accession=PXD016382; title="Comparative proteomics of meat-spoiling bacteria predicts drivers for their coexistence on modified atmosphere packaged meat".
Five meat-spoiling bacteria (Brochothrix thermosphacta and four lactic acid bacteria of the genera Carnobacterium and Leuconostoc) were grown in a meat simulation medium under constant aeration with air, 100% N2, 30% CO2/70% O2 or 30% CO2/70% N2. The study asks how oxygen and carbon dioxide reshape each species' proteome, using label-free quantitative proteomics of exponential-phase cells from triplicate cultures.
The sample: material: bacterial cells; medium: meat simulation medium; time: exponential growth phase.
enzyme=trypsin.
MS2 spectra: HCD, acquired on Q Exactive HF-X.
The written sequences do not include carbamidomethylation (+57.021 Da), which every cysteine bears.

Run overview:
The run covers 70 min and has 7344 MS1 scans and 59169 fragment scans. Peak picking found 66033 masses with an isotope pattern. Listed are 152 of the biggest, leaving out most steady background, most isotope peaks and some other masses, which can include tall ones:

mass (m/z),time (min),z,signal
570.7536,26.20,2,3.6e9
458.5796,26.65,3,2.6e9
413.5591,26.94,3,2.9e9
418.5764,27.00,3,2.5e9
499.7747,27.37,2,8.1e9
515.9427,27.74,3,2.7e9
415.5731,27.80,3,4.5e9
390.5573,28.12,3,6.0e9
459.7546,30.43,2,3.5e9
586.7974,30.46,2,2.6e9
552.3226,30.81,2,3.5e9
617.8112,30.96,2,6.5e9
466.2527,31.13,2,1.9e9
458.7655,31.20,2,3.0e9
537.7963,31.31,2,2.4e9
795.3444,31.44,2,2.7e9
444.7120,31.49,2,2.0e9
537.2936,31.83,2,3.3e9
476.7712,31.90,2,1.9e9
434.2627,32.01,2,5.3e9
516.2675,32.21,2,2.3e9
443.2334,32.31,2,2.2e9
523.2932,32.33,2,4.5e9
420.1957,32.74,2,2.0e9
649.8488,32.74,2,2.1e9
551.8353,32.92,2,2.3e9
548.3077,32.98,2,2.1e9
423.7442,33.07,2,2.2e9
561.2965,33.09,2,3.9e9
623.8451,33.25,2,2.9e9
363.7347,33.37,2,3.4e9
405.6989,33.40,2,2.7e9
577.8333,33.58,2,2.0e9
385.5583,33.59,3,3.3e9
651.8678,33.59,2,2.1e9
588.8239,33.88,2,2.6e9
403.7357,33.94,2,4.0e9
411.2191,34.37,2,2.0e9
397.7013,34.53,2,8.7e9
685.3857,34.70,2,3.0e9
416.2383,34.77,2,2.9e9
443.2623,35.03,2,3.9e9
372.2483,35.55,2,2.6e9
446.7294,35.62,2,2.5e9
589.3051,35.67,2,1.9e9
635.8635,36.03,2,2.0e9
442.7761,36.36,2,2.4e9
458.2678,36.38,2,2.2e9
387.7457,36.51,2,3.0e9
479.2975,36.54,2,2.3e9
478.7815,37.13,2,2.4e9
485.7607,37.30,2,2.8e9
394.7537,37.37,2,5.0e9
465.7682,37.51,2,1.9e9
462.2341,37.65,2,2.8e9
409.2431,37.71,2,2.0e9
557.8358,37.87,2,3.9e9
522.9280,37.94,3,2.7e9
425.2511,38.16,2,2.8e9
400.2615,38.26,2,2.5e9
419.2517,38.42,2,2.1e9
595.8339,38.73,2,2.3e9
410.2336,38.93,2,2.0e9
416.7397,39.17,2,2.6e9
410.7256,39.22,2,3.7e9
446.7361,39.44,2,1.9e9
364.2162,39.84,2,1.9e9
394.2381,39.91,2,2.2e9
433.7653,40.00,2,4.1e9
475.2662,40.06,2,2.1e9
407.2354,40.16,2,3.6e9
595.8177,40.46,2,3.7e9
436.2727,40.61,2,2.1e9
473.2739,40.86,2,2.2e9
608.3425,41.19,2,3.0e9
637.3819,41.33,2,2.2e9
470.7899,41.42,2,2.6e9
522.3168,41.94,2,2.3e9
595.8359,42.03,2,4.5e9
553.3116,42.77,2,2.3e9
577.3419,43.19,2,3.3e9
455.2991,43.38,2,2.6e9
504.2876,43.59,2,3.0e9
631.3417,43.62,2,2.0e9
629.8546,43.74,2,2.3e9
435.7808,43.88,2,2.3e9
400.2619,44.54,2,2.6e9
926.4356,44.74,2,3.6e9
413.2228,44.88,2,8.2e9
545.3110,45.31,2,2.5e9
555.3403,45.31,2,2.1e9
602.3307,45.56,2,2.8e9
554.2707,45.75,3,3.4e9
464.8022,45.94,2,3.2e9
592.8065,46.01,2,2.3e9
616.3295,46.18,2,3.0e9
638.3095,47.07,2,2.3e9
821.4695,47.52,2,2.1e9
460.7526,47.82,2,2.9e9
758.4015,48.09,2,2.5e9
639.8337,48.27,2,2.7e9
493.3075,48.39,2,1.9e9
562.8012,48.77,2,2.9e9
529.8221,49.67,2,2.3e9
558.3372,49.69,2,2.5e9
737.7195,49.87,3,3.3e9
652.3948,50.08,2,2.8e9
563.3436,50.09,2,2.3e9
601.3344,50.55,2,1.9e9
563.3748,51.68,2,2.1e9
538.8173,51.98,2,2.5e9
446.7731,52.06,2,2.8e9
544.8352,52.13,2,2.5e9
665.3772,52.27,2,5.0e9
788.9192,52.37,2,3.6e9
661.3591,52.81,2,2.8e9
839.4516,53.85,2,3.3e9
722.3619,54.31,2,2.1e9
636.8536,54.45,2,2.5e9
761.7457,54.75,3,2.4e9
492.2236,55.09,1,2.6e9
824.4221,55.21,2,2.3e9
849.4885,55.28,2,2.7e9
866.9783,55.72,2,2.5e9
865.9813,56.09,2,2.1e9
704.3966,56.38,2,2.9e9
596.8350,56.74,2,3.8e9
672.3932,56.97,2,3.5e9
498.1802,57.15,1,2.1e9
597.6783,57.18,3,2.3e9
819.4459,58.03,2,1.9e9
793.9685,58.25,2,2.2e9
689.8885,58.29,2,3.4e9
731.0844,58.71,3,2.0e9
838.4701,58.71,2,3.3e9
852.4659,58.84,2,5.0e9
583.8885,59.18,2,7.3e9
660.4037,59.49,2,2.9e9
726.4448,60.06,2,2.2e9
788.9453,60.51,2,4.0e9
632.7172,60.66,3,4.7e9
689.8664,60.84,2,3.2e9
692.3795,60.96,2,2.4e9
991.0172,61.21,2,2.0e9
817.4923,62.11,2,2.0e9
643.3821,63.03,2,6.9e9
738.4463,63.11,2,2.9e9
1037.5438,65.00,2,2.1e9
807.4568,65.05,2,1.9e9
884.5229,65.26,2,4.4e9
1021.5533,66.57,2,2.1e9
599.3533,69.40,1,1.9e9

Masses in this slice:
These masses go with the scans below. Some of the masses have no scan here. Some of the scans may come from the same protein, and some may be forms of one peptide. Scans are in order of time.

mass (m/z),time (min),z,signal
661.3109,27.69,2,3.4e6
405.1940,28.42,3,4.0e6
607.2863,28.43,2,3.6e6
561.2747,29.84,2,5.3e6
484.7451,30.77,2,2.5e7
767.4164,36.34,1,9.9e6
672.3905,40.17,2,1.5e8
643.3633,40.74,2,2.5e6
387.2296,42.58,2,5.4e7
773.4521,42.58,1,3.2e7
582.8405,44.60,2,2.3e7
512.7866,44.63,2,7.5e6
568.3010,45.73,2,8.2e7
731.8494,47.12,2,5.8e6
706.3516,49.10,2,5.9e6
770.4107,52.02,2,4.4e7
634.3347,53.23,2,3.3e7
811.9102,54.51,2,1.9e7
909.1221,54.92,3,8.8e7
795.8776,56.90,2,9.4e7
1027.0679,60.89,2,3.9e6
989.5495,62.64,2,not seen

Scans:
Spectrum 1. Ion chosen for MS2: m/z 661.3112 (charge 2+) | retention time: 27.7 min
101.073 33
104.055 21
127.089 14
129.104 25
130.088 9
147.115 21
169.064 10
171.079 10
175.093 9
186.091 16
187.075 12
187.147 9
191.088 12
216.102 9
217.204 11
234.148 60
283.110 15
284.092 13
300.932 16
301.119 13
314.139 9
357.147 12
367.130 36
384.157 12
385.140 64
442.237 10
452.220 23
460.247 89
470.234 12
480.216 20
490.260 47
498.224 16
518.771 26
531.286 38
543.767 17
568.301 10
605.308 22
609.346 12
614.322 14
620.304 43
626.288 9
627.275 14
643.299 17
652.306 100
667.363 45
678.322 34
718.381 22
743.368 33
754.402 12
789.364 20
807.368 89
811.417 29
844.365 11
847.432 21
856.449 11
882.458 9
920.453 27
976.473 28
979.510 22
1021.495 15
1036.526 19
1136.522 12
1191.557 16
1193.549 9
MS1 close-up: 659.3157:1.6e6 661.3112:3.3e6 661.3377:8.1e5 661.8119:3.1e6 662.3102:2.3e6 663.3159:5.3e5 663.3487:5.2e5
Candidate: QGDTIEM[Oxidation]APESK
Confidence: 99%
Source protein: Putative peptidoglycan glycosyltransferase (Penicillin-binding protein) (BTBSAS_210019, A0A2X0QIQ3)
Ions assigned:
147.115,y1 +K
234.148,y2 +S
460.247,y4 +PE
531.286,y5 +A
678.322,y6 +M[Oxidation]
807.368,y7 +E
920.453,y8 +I
1021.495,y9 +T
1136.522,y10 +D
1193.549,y11 +G
186.091,b2 +QG
301.119,b3 +D
129.104,y1-H2O
130.088,y1-NH3
442.237,y4-H2O
614.322,y6-CH4SO
743.368,y7-CH4SO
789.364,y7-H2O
856.449,y8-CH4SO
452.220,y8-NH3²⁺
169.064,b2-NH3
283.110,b3-H2O
284.092,b3-NH3
384.157,b4-H2O
385.140,b4-NH3
498.224,b5-NH3
626.288,b6-H2O
627.275,b6-NH3
844.365,b8-H2O
101.073,a1
652.306,parent-H2O²⁺
314.139,internal-PES
104.055,imm(M)

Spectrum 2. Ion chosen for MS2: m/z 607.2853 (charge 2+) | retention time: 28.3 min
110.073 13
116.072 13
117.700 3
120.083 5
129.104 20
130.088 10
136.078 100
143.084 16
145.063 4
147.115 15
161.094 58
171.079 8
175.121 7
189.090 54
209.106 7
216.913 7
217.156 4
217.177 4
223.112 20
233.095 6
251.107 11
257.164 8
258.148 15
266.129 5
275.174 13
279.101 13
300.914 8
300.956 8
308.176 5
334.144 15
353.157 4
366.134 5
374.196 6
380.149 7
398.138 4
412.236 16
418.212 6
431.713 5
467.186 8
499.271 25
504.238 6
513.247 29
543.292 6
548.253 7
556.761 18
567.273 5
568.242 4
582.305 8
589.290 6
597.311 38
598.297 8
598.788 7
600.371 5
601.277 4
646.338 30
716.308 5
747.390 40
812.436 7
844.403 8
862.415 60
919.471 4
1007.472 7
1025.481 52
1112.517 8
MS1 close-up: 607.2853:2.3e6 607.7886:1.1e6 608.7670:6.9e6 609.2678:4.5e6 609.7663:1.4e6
Candidate: TSYDTFSHQK
Confidence: 99%
Source protein: Aldehyde dehydrogenase (BTBSAS_60093, A0A2X0QFS3)
Ions assigned:
147.115,y1 +K
275.174,y2 +Q
412.236,y3 +H
499.271,y4 +S
646.338,y5 +F
747.390,y6 +T
374.196,y6²⁺
862.415,y7 +D
431.713,y7²⁺
1025.481,y8 +Y
513.247,y8²⁺
1112.517,y9 +S
556.761,y9²⁺
189.090,b2 +TS
467.186,b4 +YD
568.242,b5 +T
129.104,y1-H2O
130.088,y1-NH3
257.164,y2-H2O
258.148,y2-NH3
844.403,y7-H2O
1007.472,y8-H2O
504.238,y8-H2O²⁺
548.253,y9-NH3²⁺
171.079,b2-H2O
334.144,b3-H2O
161.094,a2
223.112,internal-SY-CO
233.095,internal-SY-H2O
251.107,internal-SY
266.129,internal-HQ
279.101,internal-YD
366.134,internal-SYD
380.149,internal-YDT
110.073,imm(H)
120.083,imm(F)
136.078,imm(Y)

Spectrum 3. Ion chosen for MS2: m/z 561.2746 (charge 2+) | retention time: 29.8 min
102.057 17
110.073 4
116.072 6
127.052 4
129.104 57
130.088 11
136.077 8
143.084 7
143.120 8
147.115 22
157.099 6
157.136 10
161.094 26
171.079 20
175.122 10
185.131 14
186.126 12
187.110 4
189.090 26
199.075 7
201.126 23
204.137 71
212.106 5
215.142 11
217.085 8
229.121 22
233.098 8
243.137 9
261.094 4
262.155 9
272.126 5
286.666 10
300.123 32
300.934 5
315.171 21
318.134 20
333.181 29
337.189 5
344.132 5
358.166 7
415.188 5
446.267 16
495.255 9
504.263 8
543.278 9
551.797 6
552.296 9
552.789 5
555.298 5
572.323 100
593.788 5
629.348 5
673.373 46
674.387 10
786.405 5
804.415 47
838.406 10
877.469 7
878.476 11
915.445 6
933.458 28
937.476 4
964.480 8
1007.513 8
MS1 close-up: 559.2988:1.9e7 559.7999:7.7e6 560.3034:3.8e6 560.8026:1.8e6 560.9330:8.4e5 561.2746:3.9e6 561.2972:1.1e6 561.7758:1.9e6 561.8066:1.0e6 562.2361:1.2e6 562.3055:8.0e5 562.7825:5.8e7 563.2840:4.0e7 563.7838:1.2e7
Candidate: TSEMTPNVSR
Confidence: 99%
Source protein: Aldehyde dehydrogenase (BTBSAS_60093, A0A2X0QFS3)
Ions assigned:
175.122,y1 +R
262.155,y2 +S
572.323,y5 +PNV
286.666,y5²⁺
673.373,y6 +T
337.189,y6²⁺
804.415,y7 +M
933.458,y8 +E
189.090,b2 +TS
318.134,b3 +E
555.298,y5-NH3
786.405,y7-H2O
915.445,y8-H2O
171.079,b2-H2O
300.123,b3-H2O
161.094,a2
187.110,internal-VS
199.075,internal-SE-H2O
212.106,internal-PN
217.085,internal-SE
233.098,internal-MT
261.094,internal-EM
102.057,imm(E)

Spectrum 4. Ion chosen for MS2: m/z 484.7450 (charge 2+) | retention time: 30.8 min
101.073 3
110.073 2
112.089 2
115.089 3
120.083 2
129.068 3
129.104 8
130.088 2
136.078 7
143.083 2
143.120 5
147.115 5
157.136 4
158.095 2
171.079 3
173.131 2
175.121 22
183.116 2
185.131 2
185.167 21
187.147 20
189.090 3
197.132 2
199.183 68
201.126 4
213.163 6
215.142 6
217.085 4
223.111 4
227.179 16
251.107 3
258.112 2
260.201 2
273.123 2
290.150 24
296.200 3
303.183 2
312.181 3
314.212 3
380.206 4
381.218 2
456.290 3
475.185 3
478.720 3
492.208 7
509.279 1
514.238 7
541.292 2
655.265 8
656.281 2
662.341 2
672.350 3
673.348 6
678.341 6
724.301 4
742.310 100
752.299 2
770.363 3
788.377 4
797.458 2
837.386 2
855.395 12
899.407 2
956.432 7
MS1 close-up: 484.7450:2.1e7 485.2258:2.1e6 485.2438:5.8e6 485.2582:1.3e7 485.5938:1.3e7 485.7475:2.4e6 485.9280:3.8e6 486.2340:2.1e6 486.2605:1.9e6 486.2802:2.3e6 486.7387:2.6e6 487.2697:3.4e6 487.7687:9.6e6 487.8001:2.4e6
Candidate: IISYSDDR
Confidence: 99%
Source protein: Putative peptidoglycan glycosyltransferase (Penicillin-binding protein) (BTBSAS_210019, A0A2X0QIQ3)
Ions assigned:
175.121,y1 +R
290.150,y2 +D
492.208,y4 +SD
742.310,y6 +SY
855.395,y7 +I
227.179,b2 +II
314.212,b3 +S
158.095,y1-NH3
273.123,y2-NH3
475.185,y4-NH3
724.301,y6-H2O
837.386,y7-H2O
296.200,b3-H2O
199.183,a2
173.131,internal-IS-CO
183.116,internal-IS-H2O
201.126,internal-IS
223.111,internal-SY-CO
251.107,internal-SY
112.089,imm(R-NH3)
136.078,imm(Y)
Likely co-fragmented peptide: IVTIAGEDNTQHR, 3+, precursor 485.26. Ions: b2 213.163, y2 312.181, y4 541.292, y6 770.363, y7 899.407, y8 956.432

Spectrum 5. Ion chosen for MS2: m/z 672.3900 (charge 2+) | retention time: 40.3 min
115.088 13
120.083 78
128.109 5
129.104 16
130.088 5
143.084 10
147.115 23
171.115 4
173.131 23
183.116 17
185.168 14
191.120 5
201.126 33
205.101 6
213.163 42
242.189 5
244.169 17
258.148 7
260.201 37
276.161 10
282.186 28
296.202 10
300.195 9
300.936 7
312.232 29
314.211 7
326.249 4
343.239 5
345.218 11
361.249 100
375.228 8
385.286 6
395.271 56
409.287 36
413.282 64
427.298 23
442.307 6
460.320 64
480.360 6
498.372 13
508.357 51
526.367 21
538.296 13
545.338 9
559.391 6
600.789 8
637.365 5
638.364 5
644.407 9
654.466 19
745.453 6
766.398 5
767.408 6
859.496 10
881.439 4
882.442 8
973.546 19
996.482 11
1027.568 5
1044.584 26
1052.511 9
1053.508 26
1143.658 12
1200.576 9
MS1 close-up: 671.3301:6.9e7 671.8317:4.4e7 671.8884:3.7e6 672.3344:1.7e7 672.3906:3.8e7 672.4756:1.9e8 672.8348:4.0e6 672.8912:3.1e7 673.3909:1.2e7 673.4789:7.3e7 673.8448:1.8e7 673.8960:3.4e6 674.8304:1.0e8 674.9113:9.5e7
Candidate: VTVANNTVSLTPK
Confidence: 99%
Source protein: Two-component response regulator (resD, A0A2X0RMS0)
Ions assigned:
147.115,y1 +K
244.169,y2 +P
345.218,y3 +T
545.338,y5 +SL
644.407,y6 +V
745.453,y7 +T
859.496,y8 +N
973.546,y9 +N
1044.584,y10 +A
1143.658,y11 +V
201.126,b2 +VT
300.195,b3 +V
129.104,y1-H2O
130.088,y1-NH3
183.116,b2-H2O
282.186,b3-H2O
173.131,a2
Likely co-fragmented peptide: AAFGNDEVYVEK, 2+, precursor 671.33. Ions: b2 143.084, y2 276.161, y3 375.228, y4 538.296, y5 637.365, y7 881.439, y9 1052.511

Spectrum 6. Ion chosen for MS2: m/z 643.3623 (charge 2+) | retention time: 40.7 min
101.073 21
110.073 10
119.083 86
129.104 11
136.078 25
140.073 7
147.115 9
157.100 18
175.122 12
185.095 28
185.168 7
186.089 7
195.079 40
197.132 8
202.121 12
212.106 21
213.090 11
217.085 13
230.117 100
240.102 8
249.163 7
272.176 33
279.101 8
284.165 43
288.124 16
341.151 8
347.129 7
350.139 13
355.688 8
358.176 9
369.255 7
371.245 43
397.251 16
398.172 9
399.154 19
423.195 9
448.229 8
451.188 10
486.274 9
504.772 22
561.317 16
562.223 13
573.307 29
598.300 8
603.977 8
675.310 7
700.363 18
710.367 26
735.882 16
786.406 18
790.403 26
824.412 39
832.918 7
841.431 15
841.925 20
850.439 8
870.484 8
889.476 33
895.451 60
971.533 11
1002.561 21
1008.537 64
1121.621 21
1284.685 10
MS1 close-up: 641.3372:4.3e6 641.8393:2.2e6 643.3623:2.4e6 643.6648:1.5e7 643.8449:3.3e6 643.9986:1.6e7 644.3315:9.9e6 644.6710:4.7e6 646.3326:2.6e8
Candidate: SPVIVTEDANIK
Confidence: 99%
Source protein: Aldehyde dehydrogenase (BTBSAS_60093, A0A2X0QFS3)
Ions assigned:
147.115,y1 +K
790.403,y7
889.476,y8 +V
1002.561,y9 +I
185.095,b2 +SP
284.165,b3 +V
397.251,b4 +I
129.104,y1-H2O
157.100,a2
369.255,a4
Likely co-fragmented peptide: TQQTADYILANHSDVPR, 3+, precursor 643.66. Ions: y1 175.122, b2 230.117, y2 272.176, b3 358.176, y3 371.245, y4 486.274, y5 573.307, y6 710.367, y7 824.412, y8 895.451, y9 1008.537, y10 1121.621, y11 1284.685

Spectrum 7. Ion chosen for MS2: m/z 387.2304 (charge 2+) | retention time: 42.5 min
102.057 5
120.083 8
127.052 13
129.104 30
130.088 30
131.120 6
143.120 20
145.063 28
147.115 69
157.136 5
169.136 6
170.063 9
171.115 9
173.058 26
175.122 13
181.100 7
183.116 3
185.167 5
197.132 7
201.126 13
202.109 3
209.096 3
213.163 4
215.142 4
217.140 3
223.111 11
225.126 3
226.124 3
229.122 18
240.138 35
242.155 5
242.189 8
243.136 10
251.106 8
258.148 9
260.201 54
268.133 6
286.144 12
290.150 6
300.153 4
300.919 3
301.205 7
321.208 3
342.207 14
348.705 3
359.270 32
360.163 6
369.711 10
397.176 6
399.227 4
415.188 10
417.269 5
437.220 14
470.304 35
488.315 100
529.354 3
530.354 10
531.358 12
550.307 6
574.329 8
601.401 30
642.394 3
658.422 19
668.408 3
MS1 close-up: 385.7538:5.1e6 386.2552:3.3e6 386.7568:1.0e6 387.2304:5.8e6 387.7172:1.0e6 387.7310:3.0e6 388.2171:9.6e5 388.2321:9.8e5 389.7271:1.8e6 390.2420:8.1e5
Candidate: DGLEVLK
Confidence: 99%
Source protein: Two-component response regulator (resD, A0A2X0RMS0)
Ions assigned:
147.115,y1 +K
260.201,y2 +L
359.270,y3 +V
488.315,y4 +E
601.401,y5 +L
301.205,y5²⁺
658.422,y6 +G
173.058,b2 +DG
286.144,b3 +L
415.188,b4 +E
129.104,y1-H2O
130.088,y1-NH3
242.189,y2-H2O
470.304,y4-H2O
268.133,b3-H2O
397.176,b4-H2O
145.063,a2
258.148,a3
143.120,internal-GL-CO
171.115,internal-GL
185.167,internal-VL-CO
201.126,internal-EV-CO
213.163,internal-VL
215.142,internal-LE-CO
225.126,internal-LE-H2O
229.122,internal-EV
243.136,internal-LE
342.207,internal-LEV
399.227,internal-GLEV
102.057,imm(E)

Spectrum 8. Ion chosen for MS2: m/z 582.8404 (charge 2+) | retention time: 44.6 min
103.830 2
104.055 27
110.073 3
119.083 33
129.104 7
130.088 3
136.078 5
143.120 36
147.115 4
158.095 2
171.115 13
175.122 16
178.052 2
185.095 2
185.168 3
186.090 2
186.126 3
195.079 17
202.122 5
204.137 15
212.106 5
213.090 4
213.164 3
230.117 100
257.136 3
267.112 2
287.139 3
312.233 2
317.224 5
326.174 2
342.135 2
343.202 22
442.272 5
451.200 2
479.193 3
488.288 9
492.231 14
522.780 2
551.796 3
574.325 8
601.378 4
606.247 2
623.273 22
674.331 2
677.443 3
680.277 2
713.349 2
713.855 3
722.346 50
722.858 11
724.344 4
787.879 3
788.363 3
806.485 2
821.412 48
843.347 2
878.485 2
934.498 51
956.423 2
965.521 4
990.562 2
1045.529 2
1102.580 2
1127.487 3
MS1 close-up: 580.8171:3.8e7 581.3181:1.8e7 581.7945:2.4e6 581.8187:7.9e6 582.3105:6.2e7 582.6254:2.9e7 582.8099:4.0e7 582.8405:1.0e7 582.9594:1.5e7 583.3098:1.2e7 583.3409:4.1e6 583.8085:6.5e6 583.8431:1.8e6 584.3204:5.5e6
Candidate: RLLAMYLER
Confidence: 60%
Source protein: Two-component response regulator (resD, A0A2X0RMS0), if the peptide is right
Ions assigned:
175.122,y1 +R
990.562,b8
158.095,y1-NH3
287.139,y2-NH3
574.325,parent-NH3²⁺
104.055,imm(M)
136.078,imm(Y)

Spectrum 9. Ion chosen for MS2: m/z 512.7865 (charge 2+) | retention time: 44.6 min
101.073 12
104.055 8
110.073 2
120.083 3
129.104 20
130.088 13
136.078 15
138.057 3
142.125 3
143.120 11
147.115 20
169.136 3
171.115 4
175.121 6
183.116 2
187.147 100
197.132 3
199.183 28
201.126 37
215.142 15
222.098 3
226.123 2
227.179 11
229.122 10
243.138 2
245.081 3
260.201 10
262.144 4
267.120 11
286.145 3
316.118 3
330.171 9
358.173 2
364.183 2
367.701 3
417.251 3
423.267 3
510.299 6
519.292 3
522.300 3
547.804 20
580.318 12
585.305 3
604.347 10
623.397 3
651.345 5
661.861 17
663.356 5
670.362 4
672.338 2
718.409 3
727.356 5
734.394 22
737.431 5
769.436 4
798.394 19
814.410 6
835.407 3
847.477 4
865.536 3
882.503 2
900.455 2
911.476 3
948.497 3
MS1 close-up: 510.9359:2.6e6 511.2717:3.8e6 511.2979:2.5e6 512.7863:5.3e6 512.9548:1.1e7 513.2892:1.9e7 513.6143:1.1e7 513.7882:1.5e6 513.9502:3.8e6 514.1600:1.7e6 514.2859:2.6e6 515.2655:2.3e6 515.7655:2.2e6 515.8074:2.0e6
Candidate: LLAM[Oxidation]YLER
Confidence: 99%
Source protein: Two-component response regulator (resD, A0A2X0RMS0)
Ions assigned:
175.121,y1 +R
417.251,y3 +LE
580.318,y4 +Y
727.356,y5 +M[Oxidation]
364.183,y5²⁺
798.394,y6 +A
911.476,y7 +L
227.179,b2 +LL
663.356,y5-CH4SO
734.394,y6-CH4SO
847.477,y7-CH4SO
199.183,a2
104.055,imm(M)
136.078,imm(Y)

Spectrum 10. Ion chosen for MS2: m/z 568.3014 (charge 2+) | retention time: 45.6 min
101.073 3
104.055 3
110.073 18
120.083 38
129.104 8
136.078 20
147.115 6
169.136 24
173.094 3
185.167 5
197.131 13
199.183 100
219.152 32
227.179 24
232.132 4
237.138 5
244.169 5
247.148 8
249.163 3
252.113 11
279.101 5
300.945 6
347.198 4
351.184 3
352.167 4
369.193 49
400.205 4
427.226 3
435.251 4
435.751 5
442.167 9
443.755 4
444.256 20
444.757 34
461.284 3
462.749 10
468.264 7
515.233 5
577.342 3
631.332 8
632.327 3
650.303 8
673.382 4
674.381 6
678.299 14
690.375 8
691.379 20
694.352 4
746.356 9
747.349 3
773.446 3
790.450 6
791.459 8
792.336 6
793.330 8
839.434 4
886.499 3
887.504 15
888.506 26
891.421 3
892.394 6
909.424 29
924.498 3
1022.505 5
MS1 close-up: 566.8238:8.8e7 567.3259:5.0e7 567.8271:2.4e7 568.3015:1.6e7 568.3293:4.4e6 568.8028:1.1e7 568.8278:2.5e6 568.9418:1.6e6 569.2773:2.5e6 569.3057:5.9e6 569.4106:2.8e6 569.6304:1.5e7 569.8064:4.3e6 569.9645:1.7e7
Candidate: IIYDYVHNV
Confidence: 99%
Source protein: Uncharacterized protein (BTBSAS_100086, A0A1D2LGU7)
Ions assigned:
232.132,y2 +NV
369.193,y3 +H
468.264,y4 +V
631.332,y5 +Y
746.356,y6 +D
909.424,y7 +Y
1022.505,y8 +I
227.179,b2 +II
351.184,y3-H2O
352.167,y3-NH3
891.421,y7-H2O
892.394,y7-NH3
199.183,a2
400.205,internal-YVH
442.167,internal-YDY
515.233,internal-DYVH
110.073,imm(H)
136.078,imm(Y)

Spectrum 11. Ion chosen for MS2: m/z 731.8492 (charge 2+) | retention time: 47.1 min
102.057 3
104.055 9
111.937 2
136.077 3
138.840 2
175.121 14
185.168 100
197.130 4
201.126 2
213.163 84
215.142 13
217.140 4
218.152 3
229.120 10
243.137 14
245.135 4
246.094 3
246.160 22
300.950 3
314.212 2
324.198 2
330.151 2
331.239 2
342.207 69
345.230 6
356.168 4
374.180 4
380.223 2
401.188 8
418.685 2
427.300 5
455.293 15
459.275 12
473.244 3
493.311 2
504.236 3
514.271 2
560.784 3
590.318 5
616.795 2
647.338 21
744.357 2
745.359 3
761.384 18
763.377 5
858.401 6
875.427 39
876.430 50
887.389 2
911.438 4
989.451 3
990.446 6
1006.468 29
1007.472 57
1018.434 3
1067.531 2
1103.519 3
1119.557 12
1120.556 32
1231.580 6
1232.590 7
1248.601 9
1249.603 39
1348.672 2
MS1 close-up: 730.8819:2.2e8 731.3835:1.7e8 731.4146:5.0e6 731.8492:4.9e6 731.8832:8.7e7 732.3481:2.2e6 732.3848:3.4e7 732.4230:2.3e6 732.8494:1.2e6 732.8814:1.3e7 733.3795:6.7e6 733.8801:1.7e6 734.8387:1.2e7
Candidate: YTMGVWTGYEQK
Confidence: 60%
Source protein: Putative peptidoglycan glycosyltransferase (Penicillin-binding protein) (BTBSAS_210019, A0A2X0QIQ3), if the peptide is right
Ions assigned:
911.438,y7
1067.531,y9 +GV
104.055,imm(M)
136.077,imm(Y)

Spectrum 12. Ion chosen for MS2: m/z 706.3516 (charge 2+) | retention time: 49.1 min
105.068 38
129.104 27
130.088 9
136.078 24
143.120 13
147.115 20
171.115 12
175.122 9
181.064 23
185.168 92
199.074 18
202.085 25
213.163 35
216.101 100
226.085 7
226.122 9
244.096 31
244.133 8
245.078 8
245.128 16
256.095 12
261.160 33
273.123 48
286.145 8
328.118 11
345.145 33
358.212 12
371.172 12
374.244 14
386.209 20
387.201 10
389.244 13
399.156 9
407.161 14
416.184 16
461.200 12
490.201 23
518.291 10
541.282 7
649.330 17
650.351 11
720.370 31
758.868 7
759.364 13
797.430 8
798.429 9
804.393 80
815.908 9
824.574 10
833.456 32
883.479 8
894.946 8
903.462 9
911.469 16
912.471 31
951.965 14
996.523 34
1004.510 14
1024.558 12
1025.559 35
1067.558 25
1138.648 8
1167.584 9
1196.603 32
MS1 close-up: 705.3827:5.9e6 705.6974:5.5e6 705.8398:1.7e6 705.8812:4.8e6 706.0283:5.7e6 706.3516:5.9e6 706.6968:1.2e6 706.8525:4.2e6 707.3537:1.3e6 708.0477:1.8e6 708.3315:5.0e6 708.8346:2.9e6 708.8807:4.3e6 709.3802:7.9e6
Candidate: SQEAYLAMELEK
Confidence: 99%
Source protein: Putative peptidoglycan glycosyltransferase (Penicillin-binding protein) (BTBSAS_210019, A0A2X0QIQ3)
Ions assigned:
147.115,y1 +K
389.244,y3 +LE
518.291,y4 +E
649.330,y5 +M
720.370,y6 +A
833.456,y7 +L
996.523,y8 +Y
1067.558,y9 +A
1196.603,y10 +E
216.101,b2 +SQ
345.145,b3 +E
416.184,b4 +A
129.104,y1-H2O
130.088,y1-NH3
199.074,b2-NH3
328.118,b3-NH3
399.156,b4-NH3
136.078,imm(Y)

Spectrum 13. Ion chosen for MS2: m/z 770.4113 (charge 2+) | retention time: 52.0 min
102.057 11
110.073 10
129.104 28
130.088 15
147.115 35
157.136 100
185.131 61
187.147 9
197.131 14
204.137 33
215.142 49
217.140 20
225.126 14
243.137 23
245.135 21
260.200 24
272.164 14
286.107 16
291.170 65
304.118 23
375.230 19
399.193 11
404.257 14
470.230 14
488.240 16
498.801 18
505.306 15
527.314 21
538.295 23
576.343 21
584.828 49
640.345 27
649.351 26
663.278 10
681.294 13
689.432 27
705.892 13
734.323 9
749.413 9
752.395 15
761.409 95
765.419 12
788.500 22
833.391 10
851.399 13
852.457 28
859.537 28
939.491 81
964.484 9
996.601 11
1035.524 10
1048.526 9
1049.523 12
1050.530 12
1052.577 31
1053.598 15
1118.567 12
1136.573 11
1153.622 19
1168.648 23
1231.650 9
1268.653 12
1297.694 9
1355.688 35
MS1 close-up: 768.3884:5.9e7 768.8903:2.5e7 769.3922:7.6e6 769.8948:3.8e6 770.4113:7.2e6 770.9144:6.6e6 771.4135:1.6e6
Candidate: ALSDTLSSNLYDIK
Confidence: 99%
Source protein: Putative peptidoglycan glycosyltransferase (Penicillin-binding protein) (BTBSAS_210019, A0A2X0QIQ3)
Ions assigned:
147.115,y1 +K
260.200,y2 +I
375.230,y3 +D
538.295,y4 +Y
765.419,y6 +NL
852.457,y7 +S
939.491,y8 +S
1052.577,y9 +L
1153.622,y10 +T
1268.653,y11 +D
1355.688,y12 +S
185.131,b2 +AL
272.164,b3 +S
488.240,b5 +DT
129.104,y1-H2O
130.088,y1-NH3
470.230,b5-H2O
157.136,a2
761.409,parent-H2O²⁺
286.107,internal-SDT-H2O
304.118,internal-SDT

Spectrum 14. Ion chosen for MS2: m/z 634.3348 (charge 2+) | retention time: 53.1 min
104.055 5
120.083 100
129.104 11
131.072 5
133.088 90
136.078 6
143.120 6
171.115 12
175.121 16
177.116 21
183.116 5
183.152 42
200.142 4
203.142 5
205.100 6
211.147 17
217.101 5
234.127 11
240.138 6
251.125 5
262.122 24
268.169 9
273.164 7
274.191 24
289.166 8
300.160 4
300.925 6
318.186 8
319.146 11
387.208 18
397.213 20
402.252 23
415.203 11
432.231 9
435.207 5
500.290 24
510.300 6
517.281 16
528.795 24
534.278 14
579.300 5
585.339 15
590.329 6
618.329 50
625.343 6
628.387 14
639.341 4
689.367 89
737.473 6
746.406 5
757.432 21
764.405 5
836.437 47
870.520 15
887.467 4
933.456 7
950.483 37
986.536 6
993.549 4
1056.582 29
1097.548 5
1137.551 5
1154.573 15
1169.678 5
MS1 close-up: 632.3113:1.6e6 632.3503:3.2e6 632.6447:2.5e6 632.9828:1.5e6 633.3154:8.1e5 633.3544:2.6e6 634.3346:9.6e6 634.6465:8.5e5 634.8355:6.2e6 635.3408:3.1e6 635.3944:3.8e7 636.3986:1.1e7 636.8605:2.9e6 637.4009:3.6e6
Candidate: LGFNFATDINR
Confidence: 99%
Source protein: Putative peptidoglycan glycosyltransferase (Penicillin-binding protein) (BTBSAS_210019, A0A2X0QIQ3)
Ions assigned:
175.121,y1 +R
289.166,y2 +N
402.252,y3 +I
517.281,y4 +D
618.329,y5 +T
689.367,y6 +A
836.437,y7 +F
950.483,y8 +N
1097.548,y9 +F
1154.573,y10 +G
171.115,b2 +LG
318.186,b3 +F
432.231,b4 +N
579.300,b5 +F
933.456,y8-NH3
1137.551,y10-NH3
415.203,b4-NH3
143.120,a2
205.100,internal-GF
234.127,internal-FN-CO
262.122,internal-FN
319.146,internal-GFN
120.083,imm(F)

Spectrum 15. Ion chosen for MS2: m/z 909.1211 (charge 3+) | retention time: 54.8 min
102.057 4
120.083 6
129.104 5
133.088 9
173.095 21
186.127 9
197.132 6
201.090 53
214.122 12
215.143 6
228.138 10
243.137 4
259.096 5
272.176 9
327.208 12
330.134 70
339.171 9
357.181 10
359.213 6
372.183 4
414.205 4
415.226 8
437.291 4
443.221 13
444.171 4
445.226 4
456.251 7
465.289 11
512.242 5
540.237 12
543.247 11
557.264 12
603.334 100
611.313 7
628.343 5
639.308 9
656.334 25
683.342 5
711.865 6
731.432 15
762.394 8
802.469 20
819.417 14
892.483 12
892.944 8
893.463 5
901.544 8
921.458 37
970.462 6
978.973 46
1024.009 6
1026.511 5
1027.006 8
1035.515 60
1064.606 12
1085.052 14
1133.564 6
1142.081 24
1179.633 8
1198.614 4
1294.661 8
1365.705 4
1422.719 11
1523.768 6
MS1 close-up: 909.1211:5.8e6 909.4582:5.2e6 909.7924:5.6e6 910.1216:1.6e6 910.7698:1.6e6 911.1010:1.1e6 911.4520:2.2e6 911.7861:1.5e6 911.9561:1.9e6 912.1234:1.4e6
Candidate: AEEINVIDGFNTGADDYVAKPFSPR
Confidence: 99%
Source protein: Two-component response regulator (resD, A0A2X0RMS0)
Ions assigned:
272.176,y2 +PR
359.213,y3 +S
603.334,y5 +PF
731.432,y6 +K
802.469,y7 +A
901.544,y8 +V
1064.606,y9 +Y
1179.633,y10 +D
1294.661,y11 +D
1365.705,y12 +A
1422.719,y13 +G
711.865,y13²⁺
1523.768,y14 +T
762.394,y14²⁺
819.417,y15²⁺ +N
892.944,y16²⁺ +F
921.458,y17²⁺ +G
978.973,y18²⁺ +D
1035.515,y19²⁺ +I
1085.052,y20²⁺ +V
1142.081,y21²⁺ +N
1198.614,y22²⁺ +I
201.090,b2 +AE
330.134,b3 +E
443.221,b4 +I
557.264,b5 +N
656.334,b6 +V
970.462,y18-NH3²⁺
1026.511,y19-H2O²⁺
1027.006,y19-NH3²⁺
1133.564,y21-NH3²⁺
540.237,b5-NH3
639.308,b6-NH3
173.095,a2
415.226,a4
628.343,a6
186.127,internal-NV-CO
214.122,internal-NV
215.143,internal-EI-CO
228.138,internal-IN
243.137,internal-EI
259.096,internal-EE
327.208,internal-INV
339.171,internal-EIN-H2O
357.181,internal-EIN
372.183,internal-EEI
456.251,internal-EINV
102.057,imm(E)
120.083,imm(F)

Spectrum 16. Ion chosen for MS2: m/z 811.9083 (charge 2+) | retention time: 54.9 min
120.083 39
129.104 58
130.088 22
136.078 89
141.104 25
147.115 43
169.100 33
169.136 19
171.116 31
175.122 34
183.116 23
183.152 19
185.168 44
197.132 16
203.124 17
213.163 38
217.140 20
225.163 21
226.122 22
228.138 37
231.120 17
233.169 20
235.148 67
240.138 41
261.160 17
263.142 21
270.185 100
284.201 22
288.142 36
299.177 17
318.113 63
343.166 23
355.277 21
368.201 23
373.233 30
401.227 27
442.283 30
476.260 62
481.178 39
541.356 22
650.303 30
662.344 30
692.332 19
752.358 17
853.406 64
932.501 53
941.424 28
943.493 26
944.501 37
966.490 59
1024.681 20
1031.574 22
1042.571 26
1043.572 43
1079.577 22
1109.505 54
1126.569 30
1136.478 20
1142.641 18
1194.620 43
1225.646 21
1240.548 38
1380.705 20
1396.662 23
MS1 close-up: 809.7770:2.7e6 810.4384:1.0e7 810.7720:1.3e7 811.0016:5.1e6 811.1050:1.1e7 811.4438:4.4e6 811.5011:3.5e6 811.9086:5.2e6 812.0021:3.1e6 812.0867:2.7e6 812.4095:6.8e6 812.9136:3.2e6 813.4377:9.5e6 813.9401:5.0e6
Candidate: IGVIMGSTSDWPTMK
Confidence: 99%
Source protein: N5-carboxyaminoimidazole ribonucleotide mutase (purE, A0A1D2M095)
Ions assigned:
147.115,y1 +K
476.260,y4 +PTM
662.344,y5 +W
1109.505,y10
1240.548,y11 +M
171.116,b2 +IG
270.185,b3 +V
129.104,y1-H2O
130.088,y1-NH3
Likely co-fragmented peptide: LNDSDLLTDDDFIK, 2+, precursor 812.40. Ions: b2 228.138, b3 343.166, y6 752.358, y7 853.406, y8 966.490, y9 1079.577, y12 1396.662

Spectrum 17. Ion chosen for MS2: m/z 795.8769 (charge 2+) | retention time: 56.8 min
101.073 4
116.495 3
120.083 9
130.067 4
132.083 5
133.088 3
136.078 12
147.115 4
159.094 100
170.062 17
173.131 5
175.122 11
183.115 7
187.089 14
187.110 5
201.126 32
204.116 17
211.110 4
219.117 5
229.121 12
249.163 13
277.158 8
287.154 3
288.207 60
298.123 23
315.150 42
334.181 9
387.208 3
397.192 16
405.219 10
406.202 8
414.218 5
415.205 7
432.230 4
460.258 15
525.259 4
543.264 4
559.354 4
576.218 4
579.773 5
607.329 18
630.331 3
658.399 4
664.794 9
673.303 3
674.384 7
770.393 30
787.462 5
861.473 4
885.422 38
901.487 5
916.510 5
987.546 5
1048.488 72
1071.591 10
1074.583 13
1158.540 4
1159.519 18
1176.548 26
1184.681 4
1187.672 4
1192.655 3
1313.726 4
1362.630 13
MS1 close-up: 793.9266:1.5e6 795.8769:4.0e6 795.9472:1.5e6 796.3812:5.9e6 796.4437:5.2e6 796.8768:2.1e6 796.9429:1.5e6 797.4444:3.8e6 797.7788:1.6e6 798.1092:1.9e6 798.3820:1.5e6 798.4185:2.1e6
Candidate: EVWQYDYFGDLR
Confidence: 99%
Source protein: Two-component response regulator (resD, A0A2X0RMS0)
Ions assigned:
175.122,y1 +R
288.207,y2 +L
460.258,y4 +GD
607.329,y5 +F
770.393,y6 +Y
885.422,y7 +D
1048.488,y8 +Y
1176.548,y9 +Q
1362.630,y10 +W
229.121,b2 +EV
415.205,b3 +W
543.264,b4 +Q
1158.540,y9-H2O
1159.519,y9-NH3
579.773,y9-H2O²⁺
673.303,y10-NH3²⁺
211.110,b2-H2O
397.192,b3-H2O
201.126,a2
387.208,a3
287.154,internal-WQ-CO
315.150,internal-WQ
414.218,internal-VWQ
101.073,imm(Q)
120.083,imm(F)
136.078,imm(Y)
159.094,imm(W)

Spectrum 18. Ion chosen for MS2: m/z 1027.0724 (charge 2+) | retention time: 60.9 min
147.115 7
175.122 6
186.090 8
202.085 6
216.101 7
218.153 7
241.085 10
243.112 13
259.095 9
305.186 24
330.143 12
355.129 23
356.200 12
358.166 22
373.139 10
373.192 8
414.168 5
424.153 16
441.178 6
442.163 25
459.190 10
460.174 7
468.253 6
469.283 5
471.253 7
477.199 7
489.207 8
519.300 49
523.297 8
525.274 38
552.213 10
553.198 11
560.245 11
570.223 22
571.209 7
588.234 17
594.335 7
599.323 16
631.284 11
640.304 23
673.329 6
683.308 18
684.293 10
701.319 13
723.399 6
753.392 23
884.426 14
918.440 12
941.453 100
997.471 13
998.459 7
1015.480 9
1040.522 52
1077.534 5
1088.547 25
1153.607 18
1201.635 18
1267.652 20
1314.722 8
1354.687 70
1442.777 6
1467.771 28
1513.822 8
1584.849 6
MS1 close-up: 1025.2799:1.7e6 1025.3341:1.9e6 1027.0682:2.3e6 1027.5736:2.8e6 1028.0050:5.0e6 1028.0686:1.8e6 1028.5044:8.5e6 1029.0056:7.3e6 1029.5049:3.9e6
Candidate: NAGLLAAQILGINDNDIATR
Confidence: 90%
Source protein: N5-carboxyaminoimidazole ribonucleotide mutase (purE, A0A1D2M095)
Ions assigned:
175.122,y1 +R
918.440,y8
1088.547,y10 +GI
1201.635,y11 +L
1314.722,y12 +I
1442.777,y13 +Q
1513.822,y14 +A
1584.849,y15 +A
186.090,b2 +NA
243.112,b3 +G
356.200,b4 +L
469.283,b5 +L
523.297,b6-NH3
594.335,b7-NH3
Likely co-fragmented peptide: EENSQISNLVGMLDGYSAK, 2+, precursor 1028.00. Ions: y1 147.115, y2 218.153, b2 259.095, y3 305.186, b3 373.139, b4 460.174, y4 468.253, y5 525.274, b5 588.234, y6 640.304, b6 701.319, y7 753.392, y8 884.426, y9 941.453, b9 1015.480, y10 1040.522, y11 1153.607, y12 1267.652, y13 1354.687, y14 1467.771

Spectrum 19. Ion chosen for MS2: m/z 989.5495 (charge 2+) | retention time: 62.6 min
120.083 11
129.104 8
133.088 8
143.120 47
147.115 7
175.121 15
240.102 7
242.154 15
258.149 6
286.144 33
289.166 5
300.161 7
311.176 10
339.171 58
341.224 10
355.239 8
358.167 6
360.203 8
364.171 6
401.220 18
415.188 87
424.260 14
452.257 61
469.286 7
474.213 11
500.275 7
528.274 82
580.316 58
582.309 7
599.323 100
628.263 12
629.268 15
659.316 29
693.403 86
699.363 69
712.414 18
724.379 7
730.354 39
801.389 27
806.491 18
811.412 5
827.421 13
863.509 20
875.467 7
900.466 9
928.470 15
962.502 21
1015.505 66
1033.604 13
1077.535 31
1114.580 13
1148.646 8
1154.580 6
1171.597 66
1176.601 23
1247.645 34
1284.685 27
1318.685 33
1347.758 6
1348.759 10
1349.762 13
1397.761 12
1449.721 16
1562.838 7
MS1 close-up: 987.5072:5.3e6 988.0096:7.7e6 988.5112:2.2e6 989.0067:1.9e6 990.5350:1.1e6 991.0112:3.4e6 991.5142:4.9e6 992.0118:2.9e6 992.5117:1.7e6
Candidate: none found

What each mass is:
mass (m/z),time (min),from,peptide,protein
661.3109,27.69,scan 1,QGDTIEM[Oxidation]APESK,Putative peptidoglycan glycosyltransferase (Penicillin-binding protein) (A0A2X0QIQ3)
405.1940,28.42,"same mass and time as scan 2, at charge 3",TSYDTFSHQK,Aldehyde dehydrogenase (A0A2X0QFS3)
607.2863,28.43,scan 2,TSYDTFSHQK,Aldehyde dehydrogenase (A0A2X0QFS3)
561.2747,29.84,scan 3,TSEMTPNVSR,Aldehyde dehydrogenase (A0A2X0QFS3)
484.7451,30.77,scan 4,IISYSDDR,Putative peptidoglycan glycosyltransferase (Penicillin-binding protein) (A0A2X0QIQ3)
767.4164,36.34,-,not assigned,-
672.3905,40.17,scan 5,VTVANNTVSLTPK,resD
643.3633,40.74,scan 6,SPVIVTEDANIK,Aldehyde dehydrogenase (A0A2X0QFS3)
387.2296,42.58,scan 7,DGLEVLK,resD
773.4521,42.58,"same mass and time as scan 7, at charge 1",DGLEVLK,resD
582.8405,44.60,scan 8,RLLAMYLER (uncertain),"resD, if the peptide is right"
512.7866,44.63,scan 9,LLAM[Oxidation]YLER,resD
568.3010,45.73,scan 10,IIYDYVHNV,Uncharacterized protein (A0A1D2LGU7)
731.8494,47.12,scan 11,YTMGVWTGYEQK (uncertain),"Putative peptidoglycan glycosyltransferase (Penicillin-binding protein) (A0A2X0QIQ3), if the peptide is right"
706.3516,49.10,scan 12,SQEAYLAMELEK,Putative peptidoglycan glycosyltransferase (Penicillin-binding protein) (A0A2X0QIQ3)
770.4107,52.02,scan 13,ALSDTLSSNLYDIK,Putative peptidoglycan glycosyltransferase (Penicillin-binding protein) (A0A2X0QIQ3)
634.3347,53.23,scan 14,LGFNFATDINR,Putative peptidoglycan glycosyltransferase (Penicillin-binding protein) (A0A2X0QIQ3)
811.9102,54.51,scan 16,IGVIMGSTSDWPTMK,purE
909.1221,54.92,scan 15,AEEINVIDGFNTGADDYVAKPFSPR,resD
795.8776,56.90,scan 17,EVWQYDYFGDLR,resD
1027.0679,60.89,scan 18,NAGLLAAQILGINDNDIATR,purE
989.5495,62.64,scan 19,not assigned,-

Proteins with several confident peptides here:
- Scans 1, 4, 12, 13 and 14: 5 peptides of Putative peptidoglycan glycosyltransferase (Penicillin-binding protein) (BTBSAS_210019, A0A2X0QIQ3). These scans cover residues 74-87, 175-186, 351-358, 389-399 and 535-546 of its 797 residues. Scan 11 may belong here too.
- Scans 2, 3 and 6: 3 peptides of Aldehyde dehydrogenase (BTBSAS_60093, A0A2X0QFS3). These scans cover residues 141-150, 217-228 and 421-430 of its 460 residues.
- Scans 5, 7, 9, 15 and 17: 5 peptides of Two-component response regulator (resD, A0A2X0RMS0). These scans cover residues 22-29, 65-71, 88-112, 155-167 and 191-202 of its 240 residues. Scan 8 may belong here too.
- Scans 16 and 18: 2 peptides of N5-carboxyaminoimidazole ribonucleotide mutase (purE, A0A1D2M095). These scans cover residues 5-19 and 123-142 of its 162 residues.